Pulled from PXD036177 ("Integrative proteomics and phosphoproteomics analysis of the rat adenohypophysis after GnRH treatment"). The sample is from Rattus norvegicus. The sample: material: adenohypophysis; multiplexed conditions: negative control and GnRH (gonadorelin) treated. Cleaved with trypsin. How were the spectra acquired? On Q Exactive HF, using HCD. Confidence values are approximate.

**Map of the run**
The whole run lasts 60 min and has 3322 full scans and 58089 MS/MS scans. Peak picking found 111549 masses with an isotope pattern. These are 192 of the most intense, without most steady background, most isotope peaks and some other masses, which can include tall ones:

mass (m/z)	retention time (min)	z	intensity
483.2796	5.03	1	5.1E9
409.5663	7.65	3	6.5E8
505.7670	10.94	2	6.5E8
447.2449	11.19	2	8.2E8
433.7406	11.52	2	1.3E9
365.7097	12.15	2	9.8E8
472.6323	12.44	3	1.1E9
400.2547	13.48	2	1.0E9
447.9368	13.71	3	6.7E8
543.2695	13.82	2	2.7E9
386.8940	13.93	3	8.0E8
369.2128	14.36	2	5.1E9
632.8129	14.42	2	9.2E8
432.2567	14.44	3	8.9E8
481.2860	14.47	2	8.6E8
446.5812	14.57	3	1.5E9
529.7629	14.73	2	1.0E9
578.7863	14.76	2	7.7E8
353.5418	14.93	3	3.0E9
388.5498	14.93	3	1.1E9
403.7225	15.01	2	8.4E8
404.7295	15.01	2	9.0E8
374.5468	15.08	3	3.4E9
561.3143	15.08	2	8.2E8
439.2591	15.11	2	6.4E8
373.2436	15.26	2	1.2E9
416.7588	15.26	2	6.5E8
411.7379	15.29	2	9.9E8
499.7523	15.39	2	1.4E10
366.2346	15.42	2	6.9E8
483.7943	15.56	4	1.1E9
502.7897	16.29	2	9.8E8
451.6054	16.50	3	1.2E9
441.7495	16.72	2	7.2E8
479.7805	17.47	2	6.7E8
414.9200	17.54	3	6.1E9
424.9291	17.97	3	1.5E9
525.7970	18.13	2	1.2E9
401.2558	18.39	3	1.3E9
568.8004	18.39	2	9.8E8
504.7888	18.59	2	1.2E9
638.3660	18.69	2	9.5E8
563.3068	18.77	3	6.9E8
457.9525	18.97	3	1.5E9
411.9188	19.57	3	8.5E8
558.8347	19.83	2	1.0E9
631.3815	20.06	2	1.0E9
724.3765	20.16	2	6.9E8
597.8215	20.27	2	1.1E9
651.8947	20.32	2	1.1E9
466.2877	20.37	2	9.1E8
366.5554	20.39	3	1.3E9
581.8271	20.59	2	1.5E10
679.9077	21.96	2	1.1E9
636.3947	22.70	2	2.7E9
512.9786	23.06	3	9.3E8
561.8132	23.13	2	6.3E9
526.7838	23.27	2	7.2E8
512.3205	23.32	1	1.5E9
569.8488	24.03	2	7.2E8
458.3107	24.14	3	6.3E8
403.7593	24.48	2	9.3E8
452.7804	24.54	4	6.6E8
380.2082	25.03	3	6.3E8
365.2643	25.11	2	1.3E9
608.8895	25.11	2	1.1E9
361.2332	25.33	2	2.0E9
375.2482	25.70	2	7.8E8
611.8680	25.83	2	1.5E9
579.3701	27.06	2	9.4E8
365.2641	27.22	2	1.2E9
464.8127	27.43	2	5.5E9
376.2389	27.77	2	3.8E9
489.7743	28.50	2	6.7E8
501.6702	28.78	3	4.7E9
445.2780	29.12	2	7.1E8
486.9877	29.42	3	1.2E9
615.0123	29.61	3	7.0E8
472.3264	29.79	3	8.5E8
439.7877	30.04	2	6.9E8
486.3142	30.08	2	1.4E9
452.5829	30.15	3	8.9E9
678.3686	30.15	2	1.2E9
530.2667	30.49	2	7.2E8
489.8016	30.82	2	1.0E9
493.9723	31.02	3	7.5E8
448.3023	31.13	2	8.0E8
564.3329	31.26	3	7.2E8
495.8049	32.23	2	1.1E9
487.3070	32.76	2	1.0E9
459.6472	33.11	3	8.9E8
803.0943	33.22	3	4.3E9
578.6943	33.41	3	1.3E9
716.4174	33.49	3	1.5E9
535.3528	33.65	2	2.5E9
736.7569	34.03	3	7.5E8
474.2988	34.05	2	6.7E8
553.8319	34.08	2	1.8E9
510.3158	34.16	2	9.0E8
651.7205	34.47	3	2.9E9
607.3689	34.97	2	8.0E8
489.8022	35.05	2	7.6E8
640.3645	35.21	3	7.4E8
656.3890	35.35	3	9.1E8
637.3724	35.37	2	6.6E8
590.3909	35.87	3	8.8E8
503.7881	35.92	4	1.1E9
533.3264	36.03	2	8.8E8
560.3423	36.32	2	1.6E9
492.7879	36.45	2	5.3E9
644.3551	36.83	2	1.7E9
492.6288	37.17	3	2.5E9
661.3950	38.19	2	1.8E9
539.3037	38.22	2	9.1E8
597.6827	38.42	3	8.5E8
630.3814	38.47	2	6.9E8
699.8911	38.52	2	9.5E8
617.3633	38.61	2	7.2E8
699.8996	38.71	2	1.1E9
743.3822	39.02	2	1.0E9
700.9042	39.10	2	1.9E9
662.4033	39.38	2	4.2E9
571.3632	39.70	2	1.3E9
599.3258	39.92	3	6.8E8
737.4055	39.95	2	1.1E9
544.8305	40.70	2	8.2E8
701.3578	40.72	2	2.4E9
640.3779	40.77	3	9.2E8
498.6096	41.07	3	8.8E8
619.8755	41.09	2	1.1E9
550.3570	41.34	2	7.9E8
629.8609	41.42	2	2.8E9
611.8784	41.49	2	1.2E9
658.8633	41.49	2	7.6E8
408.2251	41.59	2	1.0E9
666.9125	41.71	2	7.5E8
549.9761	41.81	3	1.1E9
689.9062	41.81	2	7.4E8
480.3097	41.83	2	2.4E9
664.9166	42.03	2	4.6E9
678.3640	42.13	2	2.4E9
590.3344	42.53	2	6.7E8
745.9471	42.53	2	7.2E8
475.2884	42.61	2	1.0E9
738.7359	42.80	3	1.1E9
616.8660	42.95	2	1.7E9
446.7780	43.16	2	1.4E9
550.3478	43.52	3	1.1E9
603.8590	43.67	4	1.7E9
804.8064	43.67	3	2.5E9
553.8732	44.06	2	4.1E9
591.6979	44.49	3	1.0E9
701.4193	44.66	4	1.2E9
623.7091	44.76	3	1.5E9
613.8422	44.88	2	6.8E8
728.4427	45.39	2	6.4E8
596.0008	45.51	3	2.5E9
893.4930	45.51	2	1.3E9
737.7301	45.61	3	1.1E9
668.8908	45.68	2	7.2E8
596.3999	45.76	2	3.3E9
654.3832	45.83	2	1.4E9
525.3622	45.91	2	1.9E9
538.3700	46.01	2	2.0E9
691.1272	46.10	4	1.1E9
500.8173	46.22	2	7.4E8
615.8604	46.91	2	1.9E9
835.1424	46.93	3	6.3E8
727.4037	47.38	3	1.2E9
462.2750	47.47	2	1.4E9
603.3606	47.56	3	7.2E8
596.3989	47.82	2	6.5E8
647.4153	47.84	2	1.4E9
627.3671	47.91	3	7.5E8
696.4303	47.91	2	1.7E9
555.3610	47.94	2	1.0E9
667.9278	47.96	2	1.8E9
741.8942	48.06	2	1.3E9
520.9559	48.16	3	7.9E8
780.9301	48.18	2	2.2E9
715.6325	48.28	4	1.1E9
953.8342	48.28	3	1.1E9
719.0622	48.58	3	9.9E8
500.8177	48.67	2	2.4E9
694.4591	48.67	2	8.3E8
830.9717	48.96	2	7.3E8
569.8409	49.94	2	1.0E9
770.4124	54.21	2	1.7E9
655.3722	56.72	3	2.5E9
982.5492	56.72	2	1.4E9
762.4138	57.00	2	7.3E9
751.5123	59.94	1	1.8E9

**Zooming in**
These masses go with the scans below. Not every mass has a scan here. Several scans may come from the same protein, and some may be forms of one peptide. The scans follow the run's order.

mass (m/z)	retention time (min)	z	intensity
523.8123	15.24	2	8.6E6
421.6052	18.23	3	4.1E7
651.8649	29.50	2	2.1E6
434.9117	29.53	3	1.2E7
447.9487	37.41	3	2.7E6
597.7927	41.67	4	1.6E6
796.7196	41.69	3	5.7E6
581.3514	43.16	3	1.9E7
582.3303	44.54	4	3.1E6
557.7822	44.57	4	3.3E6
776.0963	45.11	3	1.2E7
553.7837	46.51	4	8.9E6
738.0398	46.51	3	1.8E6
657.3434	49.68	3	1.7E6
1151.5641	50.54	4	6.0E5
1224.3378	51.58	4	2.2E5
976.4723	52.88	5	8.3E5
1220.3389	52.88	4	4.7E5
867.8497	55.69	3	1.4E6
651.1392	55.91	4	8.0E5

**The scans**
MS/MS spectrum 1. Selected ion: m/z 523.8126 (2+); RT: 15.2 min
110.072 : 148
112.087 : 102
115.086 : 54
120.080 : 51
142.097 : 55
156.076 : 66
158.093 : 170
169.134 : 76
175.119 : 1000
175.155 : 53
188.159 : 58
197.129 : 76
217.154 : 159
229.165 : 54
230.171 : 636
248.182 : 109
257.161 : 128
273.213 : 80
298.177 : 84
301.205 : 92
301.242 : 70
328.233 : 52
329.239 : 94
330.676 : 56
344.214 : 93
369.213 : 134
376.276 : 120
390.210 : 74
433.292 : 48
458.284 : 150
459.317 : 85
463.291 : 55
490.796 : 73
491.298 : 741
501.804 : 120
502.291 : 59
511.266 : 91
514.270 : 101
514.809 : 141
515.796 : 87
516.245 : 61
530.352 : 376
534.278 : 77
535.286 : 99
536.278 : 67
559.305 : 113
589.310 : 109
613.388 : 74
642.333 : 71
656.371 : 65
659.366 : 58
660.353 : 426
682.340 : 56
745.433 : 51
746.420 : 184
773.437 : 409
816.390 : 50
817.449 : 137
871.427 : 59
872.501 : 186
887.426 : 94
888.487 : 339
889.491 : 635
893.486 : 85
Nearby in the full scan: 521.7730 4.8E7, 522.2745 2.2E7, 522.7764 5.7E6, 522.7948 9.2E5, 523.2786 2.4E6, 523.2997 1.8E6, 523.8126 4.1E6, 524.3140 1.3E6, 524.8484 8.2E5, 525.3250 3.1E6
Fragment ions: [(175.12, "y1 +R"), (746.42, "y7"), (301.21, "b1 +[TMT6plex]-A"), (559.31, "b4 +SGN"), (660.35, "b5 +T"), (773.44, "b6 +L"), (872.50, "b7 +V"), (158.09, "y1-NH3"), (257.16, "y2-NH3"), (273.21, "a1"), (514.81, "precursor-H2O^2"), (112.09, "immonium R-NH3"), (230.17, "intact tag")]
ID: [TMT6plex]-ASGNTLVR, 99%

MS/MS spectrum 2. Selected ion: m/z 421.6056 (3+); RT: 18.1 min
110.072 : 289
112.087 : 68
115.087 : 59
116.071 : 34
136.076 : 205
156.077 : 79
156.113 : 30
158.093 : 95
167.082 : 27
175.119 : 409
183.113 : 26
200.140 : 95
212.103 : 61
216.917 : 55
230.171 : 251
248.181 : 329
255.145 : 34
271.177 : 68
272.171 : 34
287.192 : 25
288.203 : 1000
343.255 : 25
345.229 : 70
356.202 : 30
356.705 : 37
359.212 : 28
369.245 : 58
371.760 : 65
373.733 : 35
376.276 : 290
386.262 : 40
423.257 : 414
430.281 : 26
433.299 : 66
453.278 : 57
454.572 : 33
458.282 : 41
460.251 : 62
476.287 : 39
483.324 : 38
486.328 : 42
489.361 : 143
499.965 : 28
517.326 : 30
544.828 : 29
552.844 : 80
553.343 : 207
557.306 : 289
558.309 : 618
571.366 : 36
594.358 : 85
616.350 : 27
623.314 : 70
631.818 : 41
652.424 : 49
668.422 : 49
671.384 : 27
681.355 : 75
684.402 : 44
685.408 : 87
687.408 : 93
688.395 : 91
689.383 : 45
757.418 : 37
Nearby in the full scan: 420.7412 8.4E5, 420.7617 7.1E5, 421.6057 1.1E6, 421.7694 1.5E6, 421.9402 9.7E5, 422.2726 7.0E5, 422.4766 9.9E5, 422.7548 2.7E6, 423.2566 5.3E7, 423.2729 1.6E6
Fragment ions: [(376.28, "y1 +K[TMT6plex]"), (489.36, "y2 +I"), (359.21, "b4^2"), (757.42, "b5-NH3"), (112.09, "immonium R-NH3"), (230.17, "intact tag")]
ID: [TMT6plex]-RFPSGIK[TMT6plex], 50%

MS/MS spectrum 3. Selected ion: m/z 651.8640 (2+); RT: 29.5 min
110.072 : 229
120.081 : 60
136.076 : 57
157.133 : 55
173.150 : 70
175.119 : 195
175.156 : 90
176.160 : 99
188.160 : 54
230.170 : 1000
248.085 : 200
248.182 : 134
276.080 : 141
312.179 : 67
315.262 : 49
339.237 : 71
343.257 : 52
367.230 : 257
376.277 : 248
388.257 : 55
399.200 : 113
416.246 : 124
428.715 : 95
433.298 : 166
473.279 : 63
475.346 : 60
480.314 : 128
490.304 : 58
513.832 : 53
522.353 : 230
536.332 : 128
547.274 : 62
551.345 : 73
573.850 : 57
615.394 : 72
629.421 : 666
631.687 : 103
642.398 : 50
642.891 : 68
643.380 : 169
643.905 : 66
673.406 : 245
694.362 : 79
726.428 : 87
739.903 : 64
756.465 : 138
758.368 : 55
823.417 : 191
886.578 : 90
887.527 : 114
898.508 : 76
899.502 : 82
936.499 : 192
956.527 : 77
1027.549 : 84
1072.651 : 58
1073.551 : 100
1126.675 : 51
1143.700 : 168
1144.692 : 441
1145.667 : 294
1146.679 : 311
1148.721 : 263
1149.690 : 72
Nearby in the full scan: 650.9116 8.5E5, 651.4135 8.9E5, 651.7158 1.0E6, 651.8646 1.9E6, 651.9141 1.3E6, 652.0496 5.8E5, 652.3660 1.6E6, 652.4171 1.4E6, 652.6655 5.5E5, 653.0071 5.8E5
Fragment ions: [(175.12, "y1 +R"), (547.27, "y5"), (823.42, "y7 +YL"), (936.50, "y8 +I"), (367.23, "b1 +[TMT6plex]-H"), (480.31, "b2 +I"), (643.38, "b3 +Y"), (756.47, "b4 +L"), (399.20, "y4-NH3"), (339.24, "a1"), (110.07, "immonium H"), (136.08, "immonium Y"), (230.17, "intact tag")]
ID: [TMT6plex]-HIYLMPSGR, 99%

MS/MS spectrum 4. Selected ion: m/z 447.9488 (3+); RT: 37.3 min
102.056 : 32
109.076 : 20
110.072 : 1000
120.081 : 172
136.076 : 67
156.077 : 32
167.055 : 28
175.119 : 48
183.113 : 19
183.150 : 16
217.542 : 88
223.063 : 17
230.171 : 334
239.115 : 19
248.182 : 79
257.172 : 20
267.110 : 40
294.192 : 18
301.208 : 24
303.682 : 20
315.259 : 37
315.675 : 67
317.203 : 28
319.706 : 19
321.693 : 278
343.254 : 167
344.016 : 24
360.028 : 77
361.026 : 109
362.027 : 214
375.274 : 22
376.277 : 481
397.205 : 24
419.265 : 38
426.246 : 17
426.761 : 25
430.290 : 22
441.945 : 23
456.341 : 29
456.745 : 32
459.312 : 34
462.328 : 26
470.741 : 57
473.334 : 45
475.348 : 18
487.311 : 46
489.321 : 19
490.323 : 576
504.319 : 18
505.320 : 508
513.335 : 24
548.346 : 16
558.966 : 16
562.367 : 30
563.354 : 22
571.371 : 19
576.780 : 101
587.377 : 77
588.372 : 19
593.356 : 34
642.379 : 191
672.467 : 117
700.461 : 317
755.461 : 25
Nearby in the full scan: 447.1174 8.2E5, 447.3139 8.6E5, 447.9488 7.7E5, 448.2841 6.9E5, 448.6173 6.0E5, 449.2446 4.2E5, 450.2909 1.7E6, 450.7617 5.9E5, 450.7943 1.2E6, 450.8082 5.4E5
Fragment ions: [(376.28, "y1 +K[TMT6plex]"), (505.32, "y2 +E"), (642.38, "y3 +H"), (321.69, "y3^2"), (755.46, "y4 +L"), (426.76, "y5^2 +P"), (343.25, "b1 +[TMT6plex]-L"), (490.32, "b2 +F"), (587.38, "b3 +P"), (700.46, "b4 +L"), (419.27, "b5^2 +H"), (487.31, "y2-H2O"), (315.26, "a1"), (462.33, "a2"), (672.47, "a4"), (441.95, "precursor-H2O^3"), (239.12, "internal HE-CO"), (267.11, "internal HE"), (102.06, "immonium E"), (110.07, "immonium H"), (120.08, "immonium F"), (230.17, "intact tag")]
ID: [TMT6plex]-LFPLHEK[TMT6plex], 99%

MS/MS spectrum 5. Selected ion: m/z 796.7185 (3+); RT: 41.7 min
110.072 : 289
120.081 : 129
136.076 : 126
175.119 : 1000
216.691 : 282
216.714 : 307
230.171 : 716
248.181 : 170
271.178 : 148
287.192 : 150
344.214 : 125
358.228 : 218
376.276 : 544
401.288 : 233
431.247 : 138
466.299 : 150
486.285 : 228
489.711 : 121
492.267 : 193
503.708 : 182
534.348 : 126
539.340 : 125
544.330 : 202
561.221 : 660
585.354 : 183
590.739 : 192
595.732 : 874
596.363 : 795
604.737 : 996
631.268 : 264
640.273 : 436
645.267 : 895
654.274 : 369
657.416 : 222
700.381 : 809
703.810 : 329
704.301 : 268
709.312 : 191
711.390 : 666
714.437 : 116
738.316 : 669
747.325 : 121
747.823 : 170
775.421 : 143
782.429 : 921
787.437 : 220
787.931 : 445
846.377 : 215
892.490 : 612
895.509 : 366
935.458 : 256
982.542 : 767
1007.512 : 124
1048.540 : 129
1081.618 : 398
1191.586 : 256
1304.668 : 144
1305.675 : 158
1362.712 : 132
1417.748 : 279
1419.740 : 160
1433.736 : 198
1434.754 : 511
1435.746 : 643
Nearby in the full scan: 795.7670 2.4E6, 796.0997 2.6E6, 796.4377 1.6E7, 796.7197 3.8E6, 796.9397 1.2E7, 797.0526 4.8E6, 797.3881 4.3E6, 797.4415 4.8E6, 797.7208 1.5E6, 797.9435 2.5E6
Fragment ions: [(376.28, "y1 +K[TMT6plex]"), (539.34, "y2 +Y"), (596.36, "y3 +G"), (711.39, "y4 +N[Deamidated]"), (782.43, "y5 +A"), (895.51, "y6 +L"), (982.54, "y7 +S"), (1081.62, "y8 +V"), (492.27, "b2 +[TMT6plex]-FD"), (709.31, "b4 +GC[Carbamidomethyl]"), (846.38, "b5 +H"), (503.71, "b6^2 +C[Carbamidomethyl]"), (561.22, "b7^2 +D"), (604.74, "b8^2 +S"), (654.27, "b9^2 +V"), (703.81, "b10^2 +V"), (747.33, "b11^2 +S"), (595.73, "b8-H2O^2"), (645.27, "b9-H2O^2"), (738.32, "b11-H2O^2"), (110.07, "immonium H"), (120.08, "immonium F"), (136.08, "immonium Y"), (230.17, "intact tag"), (747.82, "b11^2+i")]
ID: [TMT6plex]-FDGC[Carbamidomethyl]HC[Carbamidomethyl]DSVVSLAN[Deamidated]GYK[TMT6plex], 99%

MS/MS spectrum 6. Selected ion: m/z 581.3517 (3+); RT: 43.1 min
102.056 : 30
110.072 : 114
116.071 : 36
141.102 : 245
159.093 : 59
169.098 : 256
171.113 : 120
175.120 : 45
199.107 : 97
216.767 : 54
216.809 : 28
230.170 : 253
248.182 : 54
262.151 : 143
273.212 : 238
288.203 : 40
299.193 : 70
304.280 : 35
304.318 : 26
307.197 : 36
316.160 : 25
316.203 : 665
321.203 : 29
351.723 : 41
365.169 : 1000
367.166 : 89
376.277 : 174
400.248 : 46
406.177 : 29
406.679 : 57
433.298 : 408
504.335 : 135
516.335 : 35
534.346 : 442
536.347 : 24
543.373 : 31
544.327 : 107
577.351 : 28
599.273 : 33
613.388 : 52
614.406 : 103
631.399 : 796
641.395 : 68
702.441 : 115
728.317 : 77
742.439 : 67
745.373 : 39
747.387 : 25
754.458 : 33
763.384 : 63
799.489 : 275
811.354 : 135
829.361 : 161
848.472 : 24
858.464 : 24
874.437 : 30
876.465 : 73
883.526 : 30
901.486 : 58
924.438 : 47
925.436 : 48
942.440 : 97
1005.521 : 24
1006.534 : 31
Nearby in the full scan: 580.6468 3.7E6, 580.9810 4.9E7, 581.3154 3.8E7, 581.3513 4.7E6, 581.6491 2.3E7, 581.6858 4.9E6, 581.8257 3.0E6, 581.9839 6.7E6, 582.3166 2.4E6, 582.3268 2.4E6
Fragment ions: [(376.28, "y1 +K[TMT6plex]"), (504.34, "y2 +Q"), (641.40, "y3 +H"), (321.20, "y3^2"), (742.44, "y4 +T"), (543.37, "b3 +[TMT6plex]-SIL"), (614.41, "b4 +A"), (883.53, "b6-H2O"), (110.07, "immonium H"), (159.09, "immonium W"), (230.17, "intact tag")]
ID: [TMT6plex]-SILAWTVTHQK[TMT6plex], 90%

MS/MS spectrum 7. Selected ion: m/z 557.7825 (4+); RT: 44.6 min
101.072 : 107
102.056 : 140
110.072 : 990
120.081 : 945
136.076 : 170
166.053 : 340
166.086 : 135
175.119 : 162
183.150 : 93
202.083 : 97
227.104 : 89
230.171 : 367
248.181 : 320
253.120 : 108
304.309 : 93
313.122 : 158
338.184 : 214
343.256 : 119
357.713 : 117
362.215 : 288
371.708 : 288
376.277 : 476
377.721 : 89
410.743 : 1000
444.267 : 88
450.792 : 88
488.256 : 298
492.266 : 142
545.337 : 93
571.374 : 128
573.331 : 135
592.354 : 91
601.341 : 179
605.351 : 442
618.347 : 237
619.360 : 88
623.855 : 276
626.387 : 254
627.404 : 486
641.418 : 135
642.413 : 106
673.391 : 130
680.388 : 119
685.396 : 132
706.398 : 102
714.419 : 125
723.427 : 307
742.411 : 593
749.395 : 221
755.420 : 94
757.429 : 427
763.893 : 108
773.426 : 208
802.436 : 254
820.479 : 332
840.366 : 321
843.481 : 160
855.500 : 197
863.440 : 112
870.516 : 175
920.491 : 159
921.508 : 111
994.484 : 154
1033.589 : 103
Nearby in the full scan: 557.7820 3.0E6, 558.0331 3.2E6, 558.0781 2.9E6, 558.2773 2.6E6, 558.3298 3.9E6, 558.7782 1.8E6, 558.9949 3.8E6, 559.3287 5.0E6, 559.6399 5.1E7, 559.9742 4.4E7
Fragment ions: [(175.12, "y1 +R"), (488.26, "b2 +[TMT6plex]-EE"), (601.34, "b3 +L"), (773.43, "b5 +TA"), (920.49, "b6 +F"), (492.27, "y4-CH4SO"), (755.42, "b5-H2O"), (102.06, "immonium E"), (110.07, "immonium H"), (120.08, "immonium F"), (230.17, "intact tag")]
ID: [TMT6plex]-EELTAFLHPEEFPHM[Oxidation]R, 90%

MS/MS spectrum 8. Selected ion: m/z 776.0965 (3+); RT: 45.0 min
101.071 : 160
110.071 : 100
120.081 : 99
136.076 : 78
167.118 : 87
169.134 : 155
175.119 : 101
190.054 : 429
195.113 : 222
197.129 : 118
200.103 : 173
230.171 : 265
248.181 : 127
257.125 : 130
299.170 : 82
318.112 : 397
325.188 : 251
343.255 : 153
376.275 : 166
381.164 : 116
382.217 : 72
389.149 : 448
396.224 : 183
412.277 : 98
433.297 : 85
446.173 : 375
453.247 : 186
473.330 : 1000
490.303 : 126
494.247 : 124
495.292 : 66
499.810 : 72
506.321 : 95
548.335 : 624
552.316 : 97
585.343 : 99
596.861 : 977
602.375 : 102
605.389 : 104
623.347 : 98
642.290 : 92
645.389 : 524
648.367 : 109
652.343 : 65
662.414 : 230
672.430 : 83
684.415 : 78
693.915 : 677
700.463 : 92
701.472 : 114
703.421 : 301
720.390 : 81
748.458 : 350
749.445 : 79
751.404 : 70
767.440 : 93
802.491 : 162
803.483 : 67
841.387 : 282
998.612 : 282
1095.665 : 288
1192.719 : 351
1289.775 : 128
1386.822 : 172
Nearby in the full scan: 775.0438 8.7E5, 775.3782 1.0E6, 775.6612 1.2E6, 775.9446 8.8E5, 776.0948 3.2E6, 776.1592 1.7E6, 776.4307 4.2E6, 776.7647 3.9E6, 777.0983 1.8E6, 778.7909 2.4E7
Fragment ions: [(376.28, "y1 +K[TMT6plex]"), (473.33, "y2 +P"), (602.38, "y3 +E"), (703.42, "y4 +T"), (802.49, "y5 +V"), (998.61, "y7 +PV"), (499.81, "y7^2"), (1095.67, "y8 +P"), (548.34, "y8^2"), (1192.72, "y9 +P"), (596.86, "y9^2"), (1289.78, "y10 +P"), (645.39, "y10^2"), (1386.82, "y11 +P"), (693.92, "y11^2"), (190.05, "b1 +[Acetyl]-M[Oxidation]"), (318.11, "b2 +Q"), (389.15, "b3 +A"), (446.17, "b4 +G"), (642.29, "b6 +PV"), (841.39, "b8 +QA"), (585.34, "y3-NH3"), (167.12, "internal PP-CO"), (169.13, "internal PV-CO"), (195.11, "internal PP"), (197.13, "internal PV"), (200.10, "internal QA"), (257.13, "internal QAG"), (299.17, "internal VQA"), (325.19, "internal PVQ"), (396.22, "internal PVQA"), (490.30, "internal PPPVV"), (495.29, "internal PVQAV"), (101.07, "immonium Q"), (230.17, "intact tag")]
ID: [Acetyl]-M[Oxidation]QAGPVQAVPPPPPVVTEPK[TMT6plex], 99%

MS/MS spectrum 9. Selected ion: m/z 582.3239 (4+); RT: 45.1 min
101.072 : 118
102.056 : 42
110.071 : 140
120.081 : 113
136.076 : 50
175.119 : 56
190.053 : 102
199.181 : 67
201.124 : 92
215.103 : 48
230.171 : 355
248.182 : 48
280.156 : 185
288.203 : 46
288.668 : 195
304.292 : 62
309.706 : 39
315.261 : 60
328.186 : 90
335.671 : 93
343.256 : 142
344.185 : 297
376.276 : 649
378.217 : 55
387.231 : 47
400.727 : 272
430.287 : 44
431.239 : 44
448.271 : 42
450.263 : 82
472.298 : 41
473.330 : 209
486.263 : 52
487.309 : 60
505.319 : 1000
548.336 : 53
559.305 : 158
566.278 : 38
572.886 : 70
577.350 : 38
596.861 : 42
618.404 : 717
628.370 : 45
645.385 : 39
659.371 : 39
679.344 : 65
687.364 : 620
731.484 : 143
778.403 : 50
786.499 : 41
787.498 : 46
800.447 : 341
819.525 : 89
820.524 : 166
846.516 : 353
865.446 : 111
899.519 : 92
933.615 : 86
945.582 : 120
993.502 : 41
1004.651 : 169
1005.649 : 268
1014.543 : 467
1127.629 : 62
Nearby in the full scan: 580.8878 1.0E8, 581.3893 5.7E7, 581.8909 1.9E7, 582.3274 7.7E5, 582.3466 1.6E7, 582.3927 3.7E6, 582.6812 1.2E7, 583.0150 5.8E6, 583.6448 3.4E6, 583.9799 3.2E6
Same neutral mass as scan 8, in a different charge state and at about the same time. Recurring here: that scan's b1, y1, y2, y8^2, y9^2 and y10^2.
Fragment ions: [(376.28, "y1 +K[TMT6plex]"), (473.33, "y2 +P"), (548.34, "y8^2"), (596.86, "y9^2 +P"), (645.39, "y10^2 +P"), (190.05, "b1 +[Acetyl]-M[Oxidation]"), (101.07, "immonium Q"), (102.06, "immonium E"), (230.17, "intact tag")]
ID: [Acetyl]-M[Oxidation]QAGPVQAVPPPPPVVTEPK[TMT6plex], 90%

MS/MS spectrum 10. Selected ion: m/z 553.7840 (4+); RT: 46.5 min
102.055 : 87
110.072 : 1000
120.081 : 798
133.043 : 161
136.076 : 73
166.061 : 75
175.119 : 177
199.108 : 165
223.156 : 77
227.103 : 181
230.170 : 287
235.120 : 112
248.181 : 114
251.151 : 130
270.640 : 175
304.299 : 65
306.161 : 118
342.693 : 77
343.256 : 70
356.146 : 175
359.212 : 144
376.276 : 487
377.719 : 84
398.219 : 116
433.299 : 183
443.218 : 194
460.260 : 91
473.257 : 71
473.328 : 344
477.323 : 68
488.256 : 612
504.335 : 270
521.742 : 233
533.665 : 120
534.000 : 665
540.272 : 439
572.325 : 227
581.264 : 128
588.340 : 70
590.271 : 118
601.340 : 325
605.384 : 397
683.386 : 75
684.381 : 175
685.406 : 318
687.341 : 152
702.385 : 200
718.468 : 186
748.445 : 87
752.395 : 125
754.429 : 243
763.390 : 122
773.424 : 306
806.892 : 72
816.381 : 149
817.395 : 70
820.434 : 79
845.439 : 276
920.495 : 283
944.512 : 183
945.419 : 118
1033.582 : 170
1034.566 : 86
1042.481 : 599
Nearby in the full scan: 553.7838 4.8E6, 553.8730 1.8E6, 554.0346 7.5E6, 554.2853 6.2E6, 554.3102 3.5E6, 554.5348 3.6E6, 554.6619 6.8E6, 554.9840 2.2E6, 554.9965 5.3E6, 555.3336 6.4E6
Against scan 7, the neutral mass is about 15.99 Da lighter. Recurring here: that scan's b2, b3, b5, b6 and y1.
Fragment ions: [(175.12, "y1 +R"), (306.16, "y2 +M"), (443.22, "y3 +H"), (540.27, "y4 +P"), (270.64, "y4^2"), (687.34, "y5 +F"), (816.38, "y6 +E"), (945.42, "y7 +E"), (1042.48, "y8 +P"), (521.74, "y8^2"), (590.27, "y9^2 +H"), (359.21, "b1 +[TMT6plex]-E"), (488.26, "b2 +E"), (601.34, "b3 +L"), (702.39, "b4 +T"), (773.42, "b5 +A"), (920.50, "b6 +F"), (1033.58, "b7 +L"), (763.39, "b11^2"), (581.26, "y9-H2O^2"), (684.38, "b4-H2O"), (460.26, "a2"), (199.11, "internal PE-CO"), (223.16, "internal LH-CO"), (227.10, "internal PE"), (235.12, "internal HP"), (251.15, "internal LH"), (356.15, "internal PEE"), (398.22, "internal FLH"), (102.06, "immonium E"), (110.07, "immonium H"), (120.08, "immonium F"), (230.17, "intact tag")]
ID: [TMT6plex]-EELTAFLHPEEFPHMR, 99%

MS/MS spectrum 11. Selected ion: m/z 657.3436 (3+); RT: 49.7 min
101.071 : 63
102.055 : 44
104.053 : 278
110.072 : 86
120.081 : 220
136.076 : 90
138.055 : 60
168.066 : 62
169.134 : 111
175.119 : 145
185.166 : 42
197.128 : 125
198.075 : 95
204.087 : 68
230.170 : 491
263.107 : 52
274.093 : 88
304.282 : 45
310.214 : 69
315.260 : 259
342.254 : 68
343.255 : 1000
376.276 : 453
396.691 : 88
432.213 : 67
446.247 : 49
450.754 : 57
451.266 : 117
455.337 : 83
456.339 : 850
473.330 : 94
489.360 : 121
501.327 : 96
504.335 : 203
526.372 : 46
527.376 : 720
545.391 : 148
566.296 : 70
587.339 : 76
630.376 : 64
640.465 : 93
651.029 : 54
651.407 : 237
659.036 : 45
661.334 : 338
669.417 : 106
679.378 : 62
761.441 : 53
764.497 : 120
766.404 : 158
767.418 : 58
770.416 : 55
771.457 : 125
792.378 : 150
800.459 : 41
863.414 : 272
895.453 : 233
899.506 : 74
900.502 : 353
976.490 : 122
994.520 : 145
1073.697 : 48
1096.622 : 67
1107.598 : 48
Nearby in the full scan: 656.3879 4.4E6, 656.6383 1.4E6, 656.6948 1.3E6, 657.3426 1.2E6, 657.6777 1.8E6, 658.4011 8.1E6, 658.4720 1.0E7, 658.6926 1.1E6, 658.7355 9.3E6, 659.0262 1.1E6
Fragment ions: [(175.12, "y1 +R"), (451.27, "y3 +YL"), (566.30, "y4 +D"), (679.38, "y5 +L"), (766.40, "y6 +S"), (895.45, "y7 +E"), (994.52, "y8 +V"), (1107.60, "y9 +L"), (446.25, "b2 +[TMT6plex]-TD"), (661.33, "b4 +SQ"), (792.38, "b5 +M"), (863.41, "b6 +A"), (976.49, "b7 +L"), (101.07, "immonium Q"), (102.06, "immonium E"), (104.05, "immonium M"), (136.08, "immonium Y"), (230.17, "intact tag")]
ID: [TMT6plex]-TDSQMALVESLDYLR, 99%

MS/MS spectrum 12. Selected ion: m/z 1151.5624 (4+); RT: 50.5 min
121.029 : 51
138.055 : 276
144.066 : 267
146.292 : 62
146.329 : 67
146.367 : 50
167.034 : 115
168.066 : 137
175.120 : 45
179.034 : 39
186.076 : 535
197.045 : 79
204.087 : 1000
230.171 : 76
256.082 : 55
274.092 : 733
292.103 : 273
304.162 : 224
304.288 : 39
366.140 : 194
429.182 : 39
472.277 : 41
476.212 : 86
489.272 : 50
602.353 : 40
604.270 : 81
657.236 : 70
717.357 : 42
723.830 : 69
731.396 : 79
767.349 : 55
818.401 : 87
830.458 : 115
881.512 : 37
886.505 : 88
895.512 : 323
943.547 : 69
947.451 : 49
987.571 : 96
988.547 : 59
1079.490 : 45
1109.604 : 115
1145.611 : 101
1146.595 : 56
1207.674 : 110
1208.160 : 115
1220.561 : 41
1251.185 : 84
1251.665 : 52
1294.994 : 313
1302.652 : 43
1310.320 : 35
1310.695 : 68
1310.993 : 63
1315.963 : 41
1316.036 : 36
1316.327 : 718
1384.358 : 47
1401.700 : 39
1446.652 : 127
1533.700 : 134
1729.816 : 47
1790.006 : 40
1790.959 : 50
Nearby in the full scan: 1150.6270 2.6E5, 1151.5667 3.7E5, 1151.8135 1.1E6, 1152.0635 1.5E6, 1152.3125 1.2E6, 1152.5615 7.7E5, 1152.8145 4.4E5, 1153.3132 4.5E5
Fragment ions: [(175.12, "y1 +R"), (304.16, "y2 +E"), (476.21, "y4 +GD"), (604.27, "y5 +Q"), (717.36, "y6 +L"), (818.40, "y7 +T"), (947.45, "y8 +E"), (1220.56, "y10 +C[Carbamidomethyl]L"), (1446.65, "y12 +PE"), (723.83, "y12^2"), (1533.70, "y13 +S"), (767.35, "y13^2"), (1729.82, "y15 +PV"), (1079.49, "y19^2"), (1401.70, "y23^2"), (489.27, "b2 +[TMT6plex]-C[Carbamidomethyl]V"), (602.35, "b3 +L"), (731.40, "b4 +E"), (830.46, "b5 +V"), (943.55, "b6 +I"), (1145.61, "b8 +SD"), (1790.01, "b12"), (895.51, "b12^2"), (987.57, "b14^2 +PS"), (1109.60, "b16^2 +PM[Oxidation]"), (1207.67, "b18^2 +PV"), (1251.19, "b19^2 +S"), (886.51, "b12-H2O^2"), (138.06, "ox HexNAc fragment"), (144.07, "ox HexNAc fragment"), (168.07, "ox HexNAc-2H2O"), (186.08, "ox HexNAc-H2O"), (204.09, "ox HexNAc"), (274.09, "ox NeuAc-H2O"), (292.10, "ox NeuAc"), (366.14, "ox HexHexNAc"), (657.24, "ox HexHexNAcNeuAc"), (1316.33, "Y0^3"), (429.18, "internal PSPM[Oxidation]"), (230.17, "intact tag")]
ID: [TMT6plex]-C[Carbamidomethyl]VLEVISDSLSK[TMT6plex]PSPM[Oxidation]PVSPEC[Carbamidomethyl]LETLQGDER with O-linked sugar of composition HexNAc1Hex1NeuAc1 (+656.228 Da) (unlocalised), 90%

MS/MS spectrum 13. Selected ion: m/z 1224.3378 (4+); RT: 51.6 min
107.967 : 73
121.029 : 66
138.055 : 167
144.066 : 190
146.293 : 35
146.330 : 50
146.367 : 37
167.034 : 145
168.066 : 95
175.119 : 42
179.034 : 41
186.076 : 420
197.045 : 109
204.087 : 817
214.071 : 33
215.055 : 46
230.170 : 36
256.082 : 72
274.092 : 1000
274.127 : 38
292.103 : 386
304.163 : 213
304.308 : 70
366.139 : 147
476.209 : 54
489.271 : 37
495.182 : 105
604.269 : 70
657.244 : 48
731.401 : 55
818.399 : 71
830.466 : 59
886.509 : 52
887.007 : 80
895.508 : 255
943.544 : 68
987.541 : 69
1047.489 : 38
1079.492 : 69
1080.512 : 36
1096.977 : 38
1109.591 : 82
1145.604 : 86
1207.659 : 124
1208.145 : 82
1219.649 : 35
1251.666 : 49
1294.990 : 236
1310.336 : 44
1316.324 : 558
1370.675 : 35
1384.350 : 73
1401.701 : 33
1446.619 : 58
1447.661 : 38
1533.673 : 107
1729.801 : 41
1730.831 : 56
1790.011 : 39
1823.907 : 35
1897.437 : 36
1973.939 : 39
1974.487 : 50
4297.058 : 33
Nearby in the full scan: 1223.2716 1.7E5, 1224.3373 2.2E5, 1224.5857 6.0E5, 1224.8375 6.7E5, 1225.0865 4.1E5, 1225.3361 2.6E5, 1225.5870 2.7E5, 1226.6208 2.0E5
Fragment ions: [(175.12, "y1 +R"), (304.16, "y2 +E"), (476.21, "y4 +GD"), (604.27, "y5 +Q"), (818.40, "y7 +TL"), (1533.67, "y13"), (1729.80, "y15 +PV"), (1079.49, "y19^2"), (1401.70, "y23^2"), (489.27, "b2 +[TMT6plex]-C[Carbamidomethyl]V"), (731.40, "b4 +LE"), (830.47, "b5 +V"), (943.54, "b6 +I"), (1145.60, "b8 +SD"), (1790.01, "b12"), (895.51, "b12^2"), (987.54, "b14^2 +PS"), (1109.59, "b16^2 +PM[Oxidation]"), (1207.66, "b18^2 +PV"), (1047.49, "y19-CH4SO^2"), (886.51, "b12-H2O^2"), (887.01, "b12-NH3^2"), (138.06, "ox HexNAc fragment"), (144.07, "ox HexNAc fragment"), (168.07, "ox HexNAc-2H2O"), (186.08, "ox HexNAc-H2O"), (204.09, "ox HexNAc"), (274.09, "ox NeuAc-H2O"), (292.10, "ox NeuAc"), (366.14, "ox HexHexNAc"), (657.24, "ox HexHexNAcNeuAc"), (1316.32, "Y0^3"), (230.17, "intact tag")]
ID: [TMT6plex]-C[Carbamidomethyl]VLEVISDSLSK[TMT6plex]PSPM[Oxidation]PVSPEC[Carbamidomethyl]LETLQGDER and O-linked sugar of composition HexNAc1Hex1NeuAc2 (+947.323 Da), position not fixed by the fragments, 90%

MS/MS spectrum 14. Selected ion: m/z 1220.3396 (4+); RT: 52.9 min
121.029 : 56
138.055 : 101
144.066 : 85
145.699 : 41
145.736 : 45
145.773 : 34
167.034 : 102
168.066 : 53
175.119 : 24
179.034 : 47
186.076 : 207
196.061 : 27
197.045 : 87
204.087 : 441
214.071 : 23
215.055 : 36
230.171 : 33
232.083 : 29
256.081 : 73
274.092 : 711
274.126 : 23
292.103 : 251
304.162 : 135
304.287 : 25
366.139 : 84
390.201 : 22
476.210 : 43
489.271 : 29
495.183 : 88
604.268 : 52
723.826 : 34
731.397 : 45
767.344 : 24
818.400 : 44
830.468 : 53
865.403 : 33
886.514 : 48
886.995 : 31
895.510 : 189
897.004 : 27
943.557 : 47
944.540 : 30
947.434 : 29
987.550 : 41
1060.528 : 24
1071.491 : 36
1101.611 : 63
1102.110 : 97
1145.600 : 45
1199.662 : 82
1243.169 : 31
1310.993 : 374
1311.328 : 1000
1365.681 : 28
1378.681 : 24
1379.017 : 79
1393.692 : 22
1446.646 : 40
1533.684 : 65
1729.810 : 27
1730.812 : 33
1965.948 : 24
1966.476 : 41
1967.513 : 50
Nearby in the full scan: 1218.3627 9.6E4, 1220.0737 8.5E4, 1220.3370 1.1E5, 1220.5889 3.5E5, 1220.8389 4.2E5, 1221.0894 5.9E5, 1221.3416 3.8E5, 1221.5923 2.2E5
Fragment ions: [(175.12, "y1 +R"), (304.16, "y2 +E"), (476.21, "y4 +GD"), (604.27, "y5 +Q"), (818.40, "y7 +TL"), (947.43, "y8 +E"), (1060.53, "y9 +L"), (1446.65, "y12 +PEC[Carbamidomethyl]"), (723.83, "y12^2"), (1533.68, "y13 +S"), (767.34, "y13^2"), (1729.81, "y15 +PV"), (865.40, "y15^2"), (1071.49, "y19^2"), (1393.69, "y23^2"), (390.20, "b1 +[TMT6plex]-C[Carbamidomethyl]"), (489.27, "b2 +V"), (731.40, "b4 +LE"), (830.47, "b5 +V"), (943.56, "b6 +I"), (1145.60, "b8 +SD"), (895.51, "b12^2"), (987.55, "b14^2 +PS"), (1101.61, "b16^2 +PM"), (1199.66, "b18^2 +PV"), (1243.17, "b19^2 +S"), (886.51, "b12-H2O^2"), (887.00, "b12-NH3^2"), (138.06, "ox HexNAc fragment"), (144.07, "ox HexNAc fragment"), (168.07, "ox HexNAc-2H2O"), (186.08, "ox HexNAc-H2O"), (204.09, "ox HexNAc"), (274.09, "ox NeuAc-H2O"), (292.10, "ox NeuAc"), (366.14, "ox HexHexNAc"), (1310.99, "Y0^3"), (1378.68, "Y1^3"), (230.17, "intact tag"), (1102.11, "b16^2+i"), (1311.33, "Y0^3+i"), (1379.02, "Y1^3+i"), (1730.81, "y15+i")]
ID: [TMT6plex]-C[Carbamidomethyl]VLEVISDSLSK[TMT6plex]PSPMPVSPEC[Carbamidomethyl]LETLQGDER plus O-linked sugar of composition HexNAc1Hex1NeuAc2 (+947.323 Da), site not determined, 90%

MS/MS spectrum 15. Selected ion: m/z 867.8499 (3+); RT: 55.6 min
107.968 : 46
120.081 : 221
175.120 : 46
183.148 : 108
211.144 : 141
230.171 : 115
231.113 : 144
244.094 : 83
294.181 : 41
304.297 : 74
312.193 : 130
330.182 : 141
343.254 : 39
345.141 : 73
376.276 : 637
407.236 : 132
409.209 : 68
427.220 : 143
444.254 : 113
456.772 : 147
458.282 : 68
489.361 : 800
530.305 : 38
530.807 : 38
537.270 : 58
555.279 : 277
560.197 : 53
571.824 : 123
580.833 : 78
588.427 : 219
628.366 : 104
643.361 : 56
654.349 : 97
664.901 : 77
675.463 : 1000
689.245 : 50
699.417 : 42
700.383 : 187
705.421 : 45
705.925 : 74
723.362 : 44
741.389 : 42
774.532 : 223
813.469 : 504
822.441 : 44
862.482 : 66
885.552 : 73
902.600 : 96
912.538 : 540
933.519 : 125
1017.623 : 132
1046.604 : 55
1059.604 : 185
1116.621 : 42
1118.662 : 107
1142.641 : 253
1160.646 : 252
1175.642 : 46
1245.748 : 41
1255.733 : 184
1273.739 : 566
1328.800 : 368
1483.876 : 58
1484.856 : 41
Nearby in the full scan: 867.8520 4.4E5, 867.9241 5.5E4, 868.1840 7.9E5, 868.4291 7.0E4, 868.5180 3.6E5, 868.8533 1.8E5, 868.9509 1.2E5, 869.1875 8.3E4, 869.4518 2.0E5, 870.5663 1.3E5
Fragment ions: [(376.28, "y1 +K[TMT6plex]"), (489.36, "y2 +I"), (588.43, "y3 +V"), (675.46, "y4 +S"), (774.53, "y5 +V"), (1017.62, "y7 +DQ"), (1118.66, "y8 +T"), (1328.80, "y10 +PL"), (664.90, "y10^2"), (343.25, "b1 +[TMT6plex]-L"), (458.28, "b2 +N[Deamidated]"), (643.36, "b4 +GQ"), (700.38, "b5 +G"), (813.47, "b6 +L"), (912.54, "b7 +V"), (1059.60, "b8 +F"), (1160.65, "b9 +T"), (1273.74, "b10 +L"), (1483.88, "b12 +PL"), (1142.64, "b9-H2O"), (1255.73, "b10-H2O"), (1245.75, "a10"), (183.15, "internal LP-CO"), (211.14, "internal LP"), (244.09, "internal DQ"), (294.18, "internal TLP-H2O"), (312.19, "internal TLP"), (345.14, "internal TDQ"), (427.22, "internal PLTD"), (555.28, "internal PLTDQ"), (654.35, "internal PLTDQV"), (120.08, "immonium F"), (230.17, "intact tag")]
ID: [TMT6plex]-LN[Deamidated]GQGLVFTLPLTDQVSVIK[TMT6plex], 98%

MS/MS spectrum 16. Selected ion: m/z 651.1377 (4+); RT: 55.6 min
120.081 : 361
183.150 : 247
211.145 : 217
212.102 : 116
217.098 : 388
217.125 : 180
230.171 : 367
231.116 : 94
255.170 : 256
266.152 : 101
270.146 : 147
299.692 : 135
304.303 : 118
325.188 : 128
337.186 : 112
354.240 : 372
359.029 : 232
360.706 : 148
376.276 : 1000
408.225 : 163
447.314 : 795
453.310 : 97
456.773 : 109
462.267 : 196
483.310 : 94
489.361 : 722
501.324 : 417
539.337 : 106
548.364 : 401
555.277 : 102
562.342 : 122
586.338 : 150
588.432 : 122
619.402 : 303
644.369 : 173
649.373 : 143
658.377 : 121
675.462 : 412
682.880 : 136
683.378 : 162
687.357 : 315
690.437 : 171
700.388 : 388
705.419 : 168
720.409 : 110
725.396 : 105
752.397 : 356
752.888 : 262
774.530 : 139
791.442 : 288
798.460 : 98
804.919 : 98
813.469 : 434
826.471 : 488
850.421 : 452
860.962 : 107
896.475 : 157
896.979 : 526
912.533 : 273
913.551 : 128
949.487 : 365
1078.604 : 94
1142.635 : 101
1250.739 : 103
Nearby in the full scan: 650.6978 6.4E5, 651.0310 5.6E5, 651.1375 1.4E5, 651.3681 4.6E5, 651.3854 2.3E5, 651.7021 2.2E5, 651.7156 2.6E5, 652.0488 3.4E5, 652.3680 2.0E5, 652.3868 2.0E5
Same neutral mass as scan 15, at another charge and at about the same time. The peaks in common include scan 15's b5, b6, b7, y1, y2, y3, y4 and y5.
Fragment ions: [(376.28, "y1 +K[TMT6plex]"), (489.36, "y2 +I"), (588.43, "y3 +V"), (675.46, "y4 +S"), (774.53, "y5 +V"), (700.39, "b5"), (813.47, "b6 +L"), (912.53, "b7 +V"), (1142.64, "b9-H2O"), (555.28, "internal PLTDQ"), (120.08, "immonium F"), (230.17, "intact tag")]
ID: [TMT6plex]-LN[Deamidated]GQGLVFTLPLTDQVSVIK[TMT6plex], 85%

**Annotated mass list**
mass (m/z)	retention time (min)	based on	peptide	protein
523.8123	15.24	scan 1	[TMT6plex]-ASGNTLVR	Mdn1
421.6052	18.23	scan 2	[TMT6plex]-RFPSGIK[TMT6plex] (uncertain)	Gla, if the peptide is right
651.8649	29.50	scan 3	[TMT6plex]-HIYLMPSGR	Got1
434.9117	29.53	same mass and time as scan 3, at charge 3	[TMT6plex]-HIYLMPSGR	Got1
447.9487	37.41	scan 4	[TMT6plex]-LFPLHEK[TMT6plex]	Mdn1
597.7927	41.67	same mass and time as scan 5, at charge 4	[TMT6plex]-FDGC[Carbamidomethyl]HC[Carbamidomethyl]DSVVSLAN[Deamidated]GYK[TMT6plex]	Gla
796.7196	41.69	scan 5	[TMT6plex]-FDGC[Carbamidomethyl]HC[Carbamidomethyl]DSVVSLAN[Deamidated]GYK[TMT6plex]	Gla
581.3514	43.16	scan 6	[TMT6plex]-SILAWTVTHQK[TMT6plex]	Gla
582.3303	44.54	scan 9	[Acetyl]-M[Oxidation]QAGPVQAVPPPPPVVTEPK[TMT6plex]	Sf3a1
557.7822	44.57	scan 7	[TMT6plex]-EELTAFLHPEEFPHM[Oxidation]R	Rcn3
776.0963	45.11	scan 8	[Acetyl]-M[Oxidation]QAGPVQAVPPPPPVVTEPK[TMT6plex]	Sf3a1
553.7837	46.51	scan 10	[TMT6plex]-EELTAFLHPEEFPHMR	Rcn3
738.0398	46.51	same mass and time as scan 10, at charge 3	[TMT6plex]-EELTAFLHPEEFPHMR	Rcn3
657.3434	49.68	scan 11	[TMT6plex]-TDSQMALVESLDYLR	Mdn1
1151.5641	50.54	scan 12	[TMT6plex]-C[Carbamidomethyl]VLEVISDSLSK[TMT6plex]PSPM[Oxidation]PVSPEC[Carbamidomethyl]LETLQGDER + O-linked sugar of composition HexNAc1Hex1NeuAc1 (+656.228 Da) (site open)	Chga
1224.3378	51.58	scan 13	[TMT6plex]-C[Carbamidomethyl]VLEVISDSLSK[TMT6plex]PSPM[Oxidation]PVSPEC[Carbamidomethyl]LETLQGDER with O-linked sugar of composition HexNAc1Hex1NeuAc2 (+947.323 Da); the site is not settled	Chga
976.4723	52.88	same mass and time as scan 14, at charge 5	[TMT6plex]-C[Carbamidomethyl]VLEVISDSLSK[TMT6plex]PSPMPVSPEC[Carbamidomethyl]LETLQGDER plus O-linked sugar of composition HexNAc1Hex1NeuAc2 (+947.323 Da), site not determined	Chga
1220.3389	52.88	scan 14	[TMT6plex]-C[Carbamidomethyl]VLEVISDSLSK[TMT6plex]PSPMPVSPEC[Carbamidomethyl]LETLQGDER and O-linked sugar of composition HexNAc1Hex1NeuAc2 (+947.323 Da), position not fixed by the fragments	Chga
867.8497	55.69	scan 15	[TMT6plex]-LN[Deamidated]GQGLVFTLPLTDQVSVIK[TMT6plex]	Sf3a1
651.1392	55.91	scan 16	[TMT6plex]-LN[Deamidated]GQGLVFTLPLTDQVSVIK[TMT6plex]	Sf3a1

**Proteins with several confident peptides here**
- Scans 1, 4 and 11: 3 peptides of Midasin (Mdn1, A0A0G2K9L9). These scans cover residues 1766-1773, 3570-3576 and 4445-4459 of its 5589 residues.
- Scans 5 and 6: 2 peptides of Alpha-galactosidase (Gla, A0ABK0LNX9). These scans cover residues 171-187 and 243-253 of its 423 residues. Scan 2 may belong here too.
- Scans 8, 9, 15 and 16: 2 peptides of Splicing factor 3A subunit 1 (Sf3a1, D3ZQM0). These scans cover residues 1-20 and 720-739 of its 791 residues.